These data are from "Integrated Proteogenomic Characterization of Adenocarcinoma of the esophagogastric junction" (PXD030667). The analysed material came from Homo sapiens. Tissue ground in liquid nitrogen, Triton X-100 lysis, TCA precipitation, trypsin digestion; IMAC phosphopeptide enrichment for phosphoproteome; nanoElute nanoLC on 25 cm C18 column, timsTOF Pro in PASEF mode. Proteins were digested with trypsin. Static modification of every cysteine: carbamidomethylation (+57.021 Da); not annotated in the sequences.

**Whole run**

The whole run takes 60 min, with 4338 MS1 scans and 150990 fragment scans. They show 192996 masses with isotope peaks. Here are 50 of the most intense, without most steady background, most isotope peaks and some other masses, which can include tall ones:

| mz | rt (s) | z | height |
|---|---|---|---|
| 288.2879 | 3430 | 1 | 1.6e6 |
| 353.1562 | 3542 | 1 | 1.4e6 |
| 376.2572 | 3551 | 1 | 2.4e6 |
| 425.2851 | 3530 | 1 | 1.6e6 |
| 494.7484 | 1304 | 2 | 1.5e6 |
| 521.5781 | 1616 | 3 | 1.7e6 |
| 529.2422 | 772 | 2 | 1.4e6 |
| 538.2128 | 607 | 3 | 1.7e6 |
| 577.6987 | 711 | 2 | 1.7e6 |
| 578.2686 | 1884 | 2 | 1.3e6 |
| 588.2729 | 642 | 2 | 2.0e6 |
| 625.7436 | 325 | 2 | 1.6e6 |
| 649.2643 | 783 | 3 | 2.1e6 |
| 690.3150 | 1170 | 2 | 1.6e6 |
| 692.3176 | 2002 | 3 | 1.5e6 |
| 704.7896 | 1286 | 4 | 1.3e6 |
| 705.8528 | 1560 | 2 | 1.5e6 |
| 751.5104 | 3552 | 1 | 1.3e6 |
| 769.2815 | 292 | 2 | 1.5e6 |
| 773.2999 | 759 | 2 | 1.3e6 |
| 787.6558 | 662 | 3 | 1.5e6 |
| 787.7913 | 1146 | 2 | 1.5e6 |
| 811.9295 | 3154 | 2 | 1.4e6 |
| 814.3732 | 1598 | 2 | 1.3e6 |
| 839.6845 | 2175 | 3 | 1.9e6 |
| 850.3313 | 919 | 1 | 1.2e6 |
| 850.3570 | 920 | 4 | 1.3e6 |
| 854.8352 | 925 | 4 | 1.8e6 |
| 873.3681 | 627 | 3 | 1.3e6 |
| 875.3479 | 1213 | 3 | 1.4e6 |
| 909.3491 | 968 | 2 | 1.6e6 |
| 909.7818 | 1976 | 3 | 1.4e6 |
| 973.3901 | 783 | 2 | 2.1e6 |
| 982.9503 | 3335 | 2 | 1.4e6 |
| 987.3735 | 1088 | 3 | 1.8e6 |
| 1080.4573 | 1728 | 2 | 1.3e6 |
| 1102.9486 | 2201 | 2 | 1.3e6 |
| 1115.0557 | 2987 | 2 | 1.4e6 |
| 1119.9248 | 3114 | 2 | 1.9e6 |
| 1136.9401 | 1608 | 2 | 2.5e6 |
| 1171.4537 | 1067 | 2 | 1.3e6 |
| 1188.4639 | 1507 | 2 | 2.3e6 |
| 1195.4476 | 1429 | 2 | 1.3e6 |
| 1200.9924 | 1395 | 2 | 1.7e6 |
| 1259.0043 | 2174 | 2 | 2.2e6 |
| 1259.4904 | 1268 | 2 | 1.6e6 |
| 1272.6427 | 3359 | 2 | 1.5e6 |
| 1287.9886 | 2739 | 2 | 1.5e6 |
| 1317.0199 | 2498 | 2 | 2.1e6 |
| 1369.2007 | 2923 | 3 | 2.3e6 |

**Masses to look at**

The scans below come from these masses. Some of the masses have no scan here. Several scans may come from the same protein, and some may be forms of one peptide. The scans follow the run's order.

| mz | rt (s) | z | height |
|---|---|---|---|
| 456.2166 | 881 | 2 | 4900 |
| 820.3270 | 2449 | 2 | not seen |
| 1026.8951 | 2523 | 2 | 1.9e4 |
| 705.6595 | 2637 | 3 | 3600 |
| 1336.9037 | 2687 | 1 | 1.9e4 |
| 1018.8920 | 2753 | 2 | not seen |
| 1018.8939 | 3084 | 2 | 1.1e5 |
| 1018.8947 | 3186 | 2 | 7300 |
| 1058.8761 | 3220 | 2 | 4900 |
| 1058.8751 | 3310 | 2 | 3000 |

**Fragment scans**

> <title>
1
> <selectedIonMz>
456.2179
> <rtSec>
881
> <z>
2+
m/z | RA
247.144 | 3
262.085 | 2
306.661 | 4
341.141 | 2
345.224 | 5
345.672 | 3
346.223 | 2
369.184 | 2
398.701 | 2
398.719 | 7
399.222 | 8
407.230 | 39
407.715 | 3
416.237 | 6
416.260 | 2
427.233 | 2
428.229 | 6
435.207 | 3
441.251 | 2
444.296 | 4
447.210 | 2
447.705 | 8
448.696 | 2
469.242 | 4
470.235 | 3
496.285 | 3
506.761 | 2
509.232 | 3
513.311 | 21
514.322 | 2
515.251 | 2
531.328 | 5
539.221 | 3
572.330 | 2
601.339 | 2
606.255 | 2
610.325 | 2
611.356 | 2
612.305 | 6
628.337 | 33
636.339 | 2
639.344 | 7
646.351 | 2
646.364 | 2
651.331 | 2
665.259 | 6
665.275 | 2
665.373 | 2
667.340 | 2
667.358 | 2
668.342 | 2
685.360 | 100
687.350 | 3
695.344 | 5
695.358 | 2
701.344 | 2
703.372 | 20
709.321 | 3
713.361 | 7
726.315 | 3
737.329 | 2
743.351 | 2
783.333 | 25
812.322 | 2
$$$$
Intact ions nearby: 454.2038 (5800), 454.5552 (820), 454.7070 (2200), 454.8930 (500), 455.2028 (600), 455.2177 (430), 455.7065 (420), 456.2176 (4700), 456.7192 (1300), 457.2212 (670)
Matched peaks:
345.224	y3 +GLR
444.296	y4 +V
726.315	y6 +DS[Phospho]
783.333	y7 +G
737.329	b7
513.311	y5-H3PO4
628.337	y6-H3PO4
685.360	y7-H3PO4
469.242	b5-H3PO4
639.344	b7-H3PO4
407.230	prec-H3PO4^2
447.210	prec-H2O^2
447.705	prec-NH3^2
Proposed peptide: KGDS[Phospho]VGLR (very high, 99%)
Protein: Tight junction protein 2 (TJP2, Q9UDY2) (or a close relative)

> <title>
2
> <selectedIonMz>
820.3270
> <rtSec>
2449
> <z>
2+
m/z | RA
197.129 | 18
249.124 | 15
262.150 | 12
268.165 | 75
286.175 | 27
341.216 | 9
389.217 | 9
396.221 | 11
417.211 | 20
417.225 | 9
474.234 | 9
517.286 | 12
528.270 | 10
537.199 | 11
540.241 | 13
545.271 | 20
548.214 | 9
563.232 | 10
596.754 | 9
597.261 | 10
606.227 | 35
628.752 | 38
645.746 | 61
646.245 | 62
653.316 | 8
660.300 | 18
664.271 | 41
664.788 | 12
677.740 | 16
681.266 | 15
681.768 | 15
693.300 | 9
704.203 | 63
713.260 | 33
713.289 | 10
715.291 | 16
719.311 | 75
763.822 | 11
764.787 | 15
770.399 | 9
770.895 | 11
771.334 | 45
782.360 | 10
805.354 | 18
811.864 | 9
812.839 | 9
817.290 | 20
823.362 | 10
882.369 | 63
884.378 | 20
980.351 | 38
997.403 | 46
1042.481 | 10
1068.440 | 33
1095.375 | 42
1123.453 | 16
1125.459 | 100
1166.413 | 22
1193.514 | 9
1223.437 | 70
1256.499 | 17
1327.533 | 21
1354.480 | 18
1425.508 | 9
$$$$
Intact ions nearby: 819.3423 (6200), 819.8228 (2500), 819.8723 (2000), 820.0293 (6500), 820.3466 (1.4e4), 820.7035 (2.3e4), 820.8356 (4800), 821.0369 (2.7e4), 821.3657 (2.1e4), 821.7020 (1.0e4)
Matched peaks:
262.150	y2 +SR
537.199	y4 +CD
704.203	y5 +S[Phospho]
817.290	y6 +L
980.351	y7 +Y
1095.375	y8 +D
1166.413	y9 +A
1223.437	y10 +G
1354.480	y11 +M
677.740	y11^2
1425.508	y12 +A
713.260	y12^2
286.175	b3 +LTA
417.211	b4 +M
474.234	b5 +G
545.271	b6 +A
660.300	b7 +D
823.362	b8 +Y
606.227	y5-H3PO4
719.311	y6-H3PO4
882.369	y7-H3PO4
997.403	y8-H3PO4
1068.440	y9-H3PO4
1125.459	y10-H3PO4
563.232	y10-H3PO4^2
1256.499	y11-H3PO4
628.752	y11-H3PO4^2
1327.533	y12-H3PO4
664.271	y12-H3PO4^2
197.129	b2-H2O
268.165	b3-H2O
805.354	b8-H2O
389.217	a4
771.334	prec-H3PO4^2
Proposed peptide: LTAMGADYLS[Phospho]CDSR (high, 95%)
Protein: Tight junction protein 2 (TJP2, Q9UDY2)

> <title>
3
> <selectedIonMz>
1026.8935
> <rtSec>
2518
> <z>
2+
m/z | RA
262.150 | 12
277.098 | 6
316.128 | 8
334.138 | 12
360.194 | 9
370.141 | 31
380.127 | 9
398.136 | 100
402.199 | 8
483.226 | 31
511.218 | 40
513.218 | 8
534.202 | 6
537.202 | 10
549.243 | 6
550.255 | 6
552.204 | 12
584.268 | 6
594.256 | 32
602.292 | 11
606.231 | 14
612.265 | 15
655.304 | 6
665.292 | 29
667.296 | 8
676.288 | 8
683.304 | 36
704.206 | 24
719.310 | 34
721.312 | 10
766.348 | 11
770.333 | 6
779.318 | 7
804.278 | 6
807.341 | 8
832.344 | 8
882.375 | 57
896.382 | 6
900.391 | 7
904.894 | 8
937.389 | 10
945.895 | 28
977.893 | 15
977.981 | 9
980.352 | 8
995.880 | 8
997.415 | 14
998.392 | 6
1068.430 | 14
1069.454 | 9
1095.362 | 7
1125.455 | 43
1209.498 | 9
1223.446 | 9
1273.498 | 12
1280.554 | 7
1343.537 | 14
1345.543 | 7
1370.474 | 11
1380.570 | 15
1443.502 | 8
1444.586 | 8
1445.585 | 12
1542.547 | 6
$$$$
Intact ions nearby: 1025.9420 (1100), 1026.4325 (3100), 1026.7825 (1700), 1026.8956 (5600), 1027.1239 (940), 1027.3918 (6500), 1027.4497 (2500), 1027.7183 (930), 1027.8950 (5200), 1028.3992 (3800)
Compared with scan 2, this peptide measures about 413.13 Da heavier. The peaks in common include that scan's y2, y4, y5, y7, y8 and y10.
Matched peaks:
262.150	y2 +SR
537.202	y4 +CD
704.206	y5 +S[Phospho]
980.352	y7 +YL
1095.362	y8 +D
1223.446	y10 +GA
1370.474	y11 +M[Oxidation]
1542.547	y13 +TA
398.136	b3 +M[Oxidation]SY
511.218	b4 +L
612.265	b5 +T
683.304	b6 +A
606.231	y5-H3PO4
719.310	y6-H3PO4
882.375	y7-H3PO4
997.415	y8-H3PO4
1068.430	y9-H3PO4
1125.455	y10-H3PO4
1343.537	y12-H3PO4
1444.586	y13-H3PO4
334.138	b3-CH4SO
380.127	b3-H2O
594.256	b5-H2O
665.292	b6-H2O
370.141	a3
483.226	a4
584.268	a5
655.304	a6
977.893	prec-H3PO4^2
1445.585	y13-H3PO4 M+1
Proposed peptide: M[Oxidation]SYLTAM[Oxidation]GADYLS[Phospho]CDSR (very high, 98%)
Protein: Tight junction protein 2 (TJP2, Q9UDY2)

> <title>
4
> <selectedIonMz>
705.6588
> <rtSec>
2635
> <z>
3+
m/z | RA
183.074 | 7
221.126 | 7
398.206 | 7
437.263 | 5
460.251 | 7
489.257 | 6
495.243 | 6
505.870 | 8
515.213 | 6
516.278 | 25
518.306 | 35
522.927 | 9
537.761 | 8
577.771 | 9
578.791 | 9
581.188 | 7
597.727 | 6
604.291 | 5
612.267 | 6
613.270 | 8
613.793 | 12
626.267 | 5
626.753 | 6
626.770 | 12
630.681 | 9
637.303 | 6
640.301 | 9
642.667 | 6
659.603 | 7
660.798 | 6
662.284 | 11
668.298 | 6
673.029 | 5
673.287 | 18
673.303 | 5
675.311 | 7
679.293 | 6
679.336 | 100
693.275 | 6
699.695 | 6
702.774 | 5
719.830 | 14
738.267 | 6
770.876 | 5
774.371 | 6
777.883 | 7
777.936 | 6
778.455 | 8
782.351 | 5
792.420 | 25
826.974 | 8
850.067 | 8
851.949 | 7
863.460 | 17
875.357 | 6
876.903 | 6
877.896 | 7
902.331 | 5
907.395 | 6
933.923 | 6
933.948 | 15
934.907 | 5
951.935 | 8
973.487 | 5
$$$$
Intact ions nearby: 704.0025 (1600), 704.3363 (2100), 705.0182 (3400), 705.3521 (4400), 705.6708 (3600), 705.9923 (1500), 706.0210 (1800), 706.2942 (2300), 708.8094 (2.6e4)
Matched peaks:
516.278	y5
679.336	y6 +Y
792.420	y7 +I
863.460	y8 +A
933.923	y16^2
518.306	b4
782.351	b6 +PS[Phospho]
626.770	b10^2
662.284	b11^2 +A
577.771	b10-H3PO4^2
221.126	a2
Proposed peptide: TFLRPS[Phospho]PEDEAIYGPNTK (high, 90%)
Protein: Tight junction protein 2 (TJP2, Q9UDY2)

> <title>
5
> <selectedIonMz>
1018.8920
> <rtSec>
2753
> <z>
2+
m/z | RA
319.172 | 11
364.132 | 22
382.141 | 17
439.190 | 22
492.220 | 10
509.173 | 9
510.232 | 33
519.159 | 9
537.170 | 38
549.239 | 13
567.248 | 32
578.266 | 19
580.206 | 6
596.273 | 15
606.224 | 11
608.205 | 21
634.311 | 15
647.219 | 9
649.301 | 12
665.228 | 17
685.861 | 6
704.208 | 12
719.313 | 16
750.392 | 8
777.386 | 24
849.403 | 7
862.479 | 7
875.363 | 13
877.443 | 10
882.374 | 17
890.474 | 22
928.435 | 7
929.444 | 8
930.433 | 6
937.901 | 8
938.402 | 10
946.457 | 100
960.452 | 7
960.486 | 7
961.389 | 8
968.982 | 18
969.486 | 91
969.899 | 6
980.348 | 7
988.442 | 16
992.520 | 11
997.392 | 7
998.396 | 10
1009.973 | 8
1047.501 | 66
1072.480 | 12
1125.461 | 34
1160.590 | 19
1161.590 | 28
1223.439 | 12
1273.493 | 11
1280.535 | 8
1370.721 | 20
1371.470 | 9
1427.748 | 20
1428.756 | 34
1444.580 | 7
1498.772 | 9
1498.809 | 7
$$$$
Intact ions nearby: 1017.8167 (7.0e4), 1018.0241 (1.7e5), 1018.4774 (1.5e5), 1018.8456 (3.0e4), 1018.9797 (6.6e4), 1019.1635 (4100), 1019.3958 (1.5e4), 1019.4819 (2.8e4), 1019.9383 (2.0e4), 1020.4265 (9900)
Relative to scan 3, the neutral mass is about 16.00 Da lighter. Recurring here: that scan's y5, y7 and y10. Shifted by that mass: that scan's b3 to 382.141, b5 to 596.273.
Matched peaks:
704.208	y5
980.348	y7 +YL
1223.439	y10 +GAD
382.141	b3 +MSY
596.273	b5 +LT
606.224	y5-H3PO4
719.313	y6-H3PO4
882.374	y7-H3PO4
997.392	y8-H3PO4
1125.461	y10-H3PO4
1444.580	y13-H3PO4
364.132	b3-H2O
578.266	b5-H2O
649.301	b6-H2O
969.899	prec-H3PO4^2
Proposed peptide: MSYLTAM[Oxidation]GADYLSCDS[Phospho]R (low, 60%); or MSYLTAM[Oxidation]GADYLS[Phospho]CDSR (low, 40%)
The site of the modification is ambiguous.
Protein: Tight junction protein 2 (TJP2, Q9UDY2)

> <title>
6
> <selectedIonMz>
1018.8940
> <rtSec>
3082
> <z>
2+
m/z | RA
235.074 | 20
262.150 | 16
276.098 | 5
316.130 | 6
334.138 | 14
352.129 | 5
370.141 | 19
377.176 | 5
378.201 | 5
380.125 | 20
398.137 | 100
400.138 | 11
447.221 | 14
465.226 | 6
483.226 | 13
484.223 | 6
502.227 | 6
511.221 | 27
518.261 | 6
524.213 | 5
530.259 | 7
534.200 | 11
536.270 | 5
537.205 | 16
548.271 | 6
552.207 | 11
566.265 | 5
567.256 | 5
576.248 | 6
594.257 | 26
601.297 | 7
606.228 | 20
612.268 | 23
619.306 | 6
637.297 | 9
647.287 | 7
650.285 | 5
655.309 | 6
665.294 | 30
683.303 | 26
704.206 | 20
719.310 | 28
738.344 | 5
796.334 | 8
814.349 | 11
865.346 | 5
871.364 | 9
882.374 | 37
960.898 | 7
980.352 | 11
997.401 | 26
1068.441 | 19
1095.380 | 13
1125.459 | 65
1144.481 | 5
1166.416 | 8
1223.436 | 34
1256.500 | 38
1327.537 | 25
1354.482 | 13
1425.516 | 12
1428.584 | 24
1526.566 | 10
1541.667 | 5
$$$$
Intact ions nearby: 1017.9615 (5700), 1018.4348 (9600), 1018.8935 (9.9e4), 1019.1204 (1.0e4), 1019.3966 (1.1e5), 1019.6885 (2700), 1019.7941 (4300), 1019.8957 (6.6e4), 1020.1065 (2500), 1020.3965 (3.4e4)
Against scan 3, this peptide measures about 16.00 Da lighter. The peaks in common include that scan's b5, b6, y2, y4, y5, y7, y8 and y10. Shifted by that mass: scan 3's y11 to 1354.482, y13 to 1526.566.
Matched peaks:
262.150	y2 +SR
377.176	y3 +D
537.205	y4 +C
704.206	y5 +S[Phospho]
980.352	y7 +YL
1095.380	y8 +D
1166.416	y9 +A
1223.436	y10 +G
1354.482	y11 +M
1425.516	y12 +A
1526.566	y13 +T
235.074	b2 +M[Oxidation]S
398.137	b3 +Y
511.221	b4 +L
612.268	b5 +T
683.303	b6 +A
814.349	b7 +M
871.364	b8 +G
606.228	y5-H3PO4
719.310	y6-H3PO4
882.374	y7-H3PO4
997.401	y8-H3PO4
1068.441	y9-H3PO4
1125.459	y10-H3PO4
1256.500	y11-H3PO4
1327.537	y12-H3PO4
1428.584	y13-H3PO4
1541.667	y14-H3PO4
334.138	b3-CH4SO
380.125	b3-H2O
447.221	b4-CH4SO
548.271	b5-CH4SO
594.257	b5-H2O
619.306	b6-CH4SO
665.294	b6-H2O
796.334	b7-H2O
370.141	a3
483.226	a4
655.309	a6
378.201	internal YLT
Proposed peptide: M[Oxidation]SYLTAMGADYLS[Phospho]CDSR (very high, 99%)
Protein: Tight junction protein 2 (TJP2, Q9UDY2)

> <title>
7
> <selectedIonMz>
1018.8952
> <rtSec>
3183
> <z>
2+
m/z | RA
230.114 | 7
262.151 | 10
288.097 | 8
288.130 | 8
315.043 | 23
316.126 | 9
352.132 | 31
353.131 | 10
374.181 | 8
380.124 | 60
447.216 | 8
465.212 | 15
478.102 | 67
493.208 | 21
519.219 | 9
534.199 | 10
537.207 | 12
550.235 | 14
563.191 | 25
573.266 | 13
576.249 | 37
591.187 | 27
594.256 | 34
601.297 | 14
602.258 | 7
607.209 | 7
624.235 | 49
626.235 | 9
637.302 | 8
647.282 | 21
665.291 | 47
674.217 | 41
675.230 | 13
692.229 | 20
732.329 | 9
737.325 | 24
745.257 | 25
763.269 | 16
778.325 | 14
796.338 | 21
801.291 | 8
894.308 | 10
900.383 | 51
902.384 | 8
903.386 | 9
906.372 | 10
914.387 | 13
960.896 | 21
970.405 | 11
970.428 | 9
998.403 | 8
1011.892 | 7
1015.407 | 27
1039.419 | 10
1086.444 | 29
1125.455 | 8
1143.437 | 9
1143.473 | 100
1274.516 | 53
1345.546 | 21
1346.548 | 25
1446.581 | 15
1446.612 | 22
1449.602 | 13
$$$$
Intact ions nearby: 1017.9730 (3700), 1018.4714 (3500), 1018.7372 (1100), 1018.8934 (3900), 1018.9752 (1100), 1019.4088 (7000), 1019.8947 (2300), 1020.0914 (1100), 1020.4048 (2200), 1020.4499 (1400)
Matched peaks:
262.151	y2 +SR
537.207	y4 +CD
624.235	y5 +S
737.325	y6 +L
900.383	y7 +Y
1015.407	y8 +D
1086.444	y9 +A
1143.473	y10 +G
1274.516	y11 +M
1345.546	y12 +A
1446.612	y13 +T
315.043	b2 +M[Oxidation]S[Phospho]
478.102	b3 +Y
591.187	b4 +L
692.229	b5 +T
763.269	b6 +A
894.308	b7 +M
607.209	y5-NH3
998.403	y8-NH3
1125.455	y10-H2O
380.124	b3-H3PO4
493.208	b4-H3PO4
594.256	b5-H3PO4
674.217	b5-H2O
665.291	b6-H3PO4
745.257	b6-H2O
796.338	b7-H3PO4
1039.419	b10-H3PO4
563.191	a4
1346.548	y12 M+1
Proposed peptide: M[Oxidation]S[Phospho]YLTAMGADYLSCDSR (very high, 99%)
Protein: Tight junction protein 2 (TJP2, Q9UDY2)

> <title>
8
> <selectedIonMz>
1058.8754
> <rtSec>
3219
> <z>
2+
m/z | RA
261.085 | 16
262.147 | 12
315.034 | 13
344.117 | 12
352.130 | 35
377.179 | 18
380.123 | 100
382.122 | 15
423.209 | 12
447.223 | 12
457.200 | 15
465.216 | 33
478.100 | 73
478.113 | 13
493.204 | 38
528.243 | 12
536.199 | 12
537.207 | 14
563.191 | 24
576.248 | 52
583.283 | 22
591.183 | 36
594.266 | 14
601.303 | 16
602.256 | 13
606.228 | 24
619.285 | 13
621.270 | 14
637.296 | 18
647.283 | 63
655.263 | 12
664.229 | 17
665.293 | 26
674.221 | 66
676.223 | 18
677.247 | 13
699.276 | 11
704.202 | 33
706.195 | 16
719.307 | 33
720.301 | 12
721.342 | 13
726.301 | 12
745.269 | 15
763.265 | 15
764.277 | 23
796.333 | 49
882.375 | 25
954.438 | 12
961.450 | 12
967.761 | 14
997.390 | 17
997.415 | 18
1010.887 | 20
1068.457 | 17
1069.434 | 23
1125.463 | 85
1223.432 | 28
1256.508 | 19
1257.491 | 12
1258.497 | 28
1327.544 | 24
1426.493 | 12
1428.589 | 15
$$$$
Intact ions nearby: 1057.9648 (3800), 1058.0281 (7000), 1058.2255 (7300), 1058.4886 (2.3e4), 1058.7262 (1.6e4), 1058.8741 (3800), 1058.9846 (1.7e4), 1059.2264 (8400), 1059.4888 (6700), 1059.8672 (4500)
Compared with scan 3, this peptide measures about 63.96 Da heavier. Shared peaks include scan 3's y2, y4, y5 and y10.
Matched peaks:
262.147	y2 +SR
377.179	y3 +D
537.207	y4 +C
704.202	y5 +S[Phospho]
1223.432	y10
315.034	b2 +M[Oxidation]S[Phospho]
478.100	b3 +Y
591.183	b4 +L
763.265	b6 +TA
606.228	y5-H3PO4
719.307	y6-H3PO4
882.375	y7-H3PO4
997.390	y8-H3PO4
1125.463	y10-H3PO4
1327.544	y12-H3PO4
1428.589	y13-H3PO4
380.123	b3-H3PO4
493.204	b4-H3PO4
674.221	b5-H2O
665.293	b6-H3PO4
796.333	b7-H3PO4
563.191	a4
Proposed peptide: M[Oxidation]S[Phospho]YLTAMGADYLS[Phospho]CDSR (very high, 99%)
Protein: Tight junction protein 2 (TJP2, Q9UDY2)

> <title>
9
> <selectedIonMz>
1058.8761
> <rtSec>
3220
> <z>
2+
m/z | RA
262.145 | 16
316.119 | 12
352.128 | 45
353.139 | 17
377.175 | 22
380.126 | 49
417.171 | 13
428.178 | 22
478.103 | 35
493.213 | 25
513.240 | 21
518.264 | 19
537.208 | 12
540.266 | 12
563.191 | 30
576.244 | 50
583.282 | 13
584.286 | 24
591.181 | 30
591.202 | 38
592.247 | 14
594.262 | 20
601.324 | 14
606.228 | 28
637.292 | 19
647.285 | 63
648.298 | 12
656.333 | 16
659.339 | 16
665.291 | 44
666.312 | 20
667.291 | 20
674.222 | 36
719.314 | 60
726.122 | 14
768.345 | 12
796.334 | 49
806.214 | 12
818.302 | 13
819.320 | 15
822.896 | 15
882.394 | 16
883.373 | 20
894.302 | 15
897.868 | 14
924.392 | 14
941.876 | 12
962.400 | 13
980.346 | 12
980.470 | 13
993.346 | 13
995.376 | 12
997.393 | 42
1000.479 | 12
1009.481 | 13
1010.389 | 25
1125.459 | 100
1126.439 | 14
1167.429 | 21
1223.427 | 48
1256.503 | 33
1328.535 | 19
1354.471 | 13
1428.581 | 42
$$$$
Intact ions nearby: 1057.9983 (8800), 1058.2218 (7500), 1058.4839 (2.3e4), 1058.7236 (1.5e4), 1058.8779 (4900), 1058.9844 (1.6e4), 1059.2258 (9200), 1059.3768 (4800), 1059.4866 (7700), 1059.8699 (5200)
Same precursor as scan 8 and at about the same time. Recurring here: scan 8's b3, b4, y2, y3, y4 and y10.
Matched peaks:
262.145	y2 +SR
377.175	y3 +D
537.208	y4 +C
980.346	y7 +YLS[Phospho]
1223.427	y10 +GAD
1354.471	y11 +M
478.103	b3 +M[Oxidation]S[Phospho]Y
591.181	b4 +L
894.302	b7 +TAM
606.228	y5-H3PO4
719.314	y6-H3PO4
997.393	y8-H3PO4
1125.459	y10-H3PO4
1256.503	y11-H3PO4
1428.581	y13-H3PO4
380.126	b3-H3PO4
493.213	b4-H3PO4
594.262	b5-H3PO4
674.222	b5-H2O
665.291	b6-H3PO4
796.334	b7-H3PO4
924.392	b9-H3PO4
563.191	a4
Proposed peptide: M[Oxidation]S[Phospho]YLTAMGADYLS[Phospho]CDSR (very high, 99%)
Protein: Tight junction protein 2 (TJP2, Q9UDY2)

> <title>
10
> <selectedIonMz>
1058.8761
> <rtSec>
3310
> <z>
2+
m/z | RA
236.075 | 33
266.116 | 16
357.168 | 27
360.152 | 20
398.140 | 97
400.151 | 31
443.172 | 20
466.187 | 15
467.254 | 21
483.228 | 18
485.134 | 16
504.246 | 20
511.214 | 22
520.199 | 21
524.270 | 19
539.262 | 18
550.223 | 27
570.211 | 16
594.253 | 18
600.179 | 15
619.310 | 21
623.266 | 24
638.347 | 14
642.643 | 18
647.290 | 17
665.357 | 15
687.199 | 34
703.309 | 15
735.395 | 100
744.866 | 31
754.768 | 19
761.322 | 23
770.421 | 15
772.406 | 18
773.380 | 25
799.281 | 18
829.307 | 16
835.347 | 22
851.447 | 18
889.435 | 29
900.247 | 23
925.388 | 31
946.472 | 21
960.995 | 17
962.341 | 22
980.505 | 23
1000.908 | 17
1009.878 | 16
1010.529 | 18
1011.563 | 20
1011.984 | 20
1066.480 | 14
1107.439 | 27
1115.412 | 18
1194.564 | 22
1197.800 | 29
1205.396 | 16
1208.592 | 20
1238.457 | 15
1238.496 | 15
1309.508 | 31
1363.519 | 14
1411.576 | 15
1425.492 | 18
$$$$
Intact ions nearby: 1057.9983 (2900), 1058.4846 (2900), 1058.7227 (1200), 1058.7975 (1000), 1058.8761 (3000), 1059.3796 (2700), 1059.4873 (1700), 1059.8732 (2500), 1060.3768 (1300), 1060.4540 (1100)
Matched peaks:
398.140	b3 +M[Oxidation]SY
511.214	b4 +L
799.281	y6-H3PO4
962.341	y7-H3PO4
754.768	y13-H3PO4^2
594.253	b5-H2O
619.310	b6-CH4SO
483.228	a4
1009.878	prec-H3PO4^2
Proposed peptide: M[Oxidation]SYLTAMGADYLS[Phospho]CDS[Phospho]R (moderate, 70%); or MSYLTAM[Oxidation]GADYLS[Phospho]CDS[Phospho]R (very low, 10%); or another sequence or form (very low, 20%)
The site of the modification is ambiguous.
Protein: Tight junction protein 2 (TJP2, Q9UDY2), if the peptide is right

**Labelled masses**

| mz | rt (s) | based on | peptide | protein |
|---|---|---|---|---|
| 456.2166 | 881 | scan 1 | KGDS[Phospho]VGLR | TJP2 (or a close relative) |
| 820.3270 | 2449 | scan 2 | LTAMGADYLS[Phospho]CDSR | TJP2 |
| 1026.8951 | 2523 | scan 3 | M[Oxidation]SYLTAM[Oxidation]GADYLS[Phospho]CDSR | TJP2 |
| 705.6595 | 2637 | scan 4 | TFLRPS[Phospho]PEDEAIYGPNTK | TJP2 |
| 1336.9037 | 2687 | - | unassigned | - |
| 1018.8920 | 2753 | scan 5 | MSYLTAM[Oxidation]GADYLSCDS[Phospho]R (site uncertain) | TJP2 |
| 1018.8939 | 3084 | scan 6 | M[Oxidation]SYLTAMGADYLS[Phospho]CDSR | TJP2 |
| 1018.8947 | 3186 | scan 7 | M[Oxidation]S[Phospho]YLTAMGADYLSCDSR | TJP2 |
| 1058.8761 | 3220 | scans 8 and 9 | M[Oxidation]S[Phospho]YLTAMGADYLS[Phospho]CDSR | TJP2 |
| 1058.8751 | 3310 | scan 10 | M[Oxidation]SYLTAMGADYLS[Phospho]CDS[Phospho]R (uncertain) | TJP2, if the peptide is right |

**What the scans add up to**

- Scans 1, 2, 3, 4, 5, 6, 7, 8 and 9: 4 peptides of Tight junction protein 2 (TJP2, Q9UDY2). These scans cover residues 494-511, 517-524 and 901-917 of its 1190 residues. 1 of the peptides could also come from a close relative. Scan 10 may belong here too.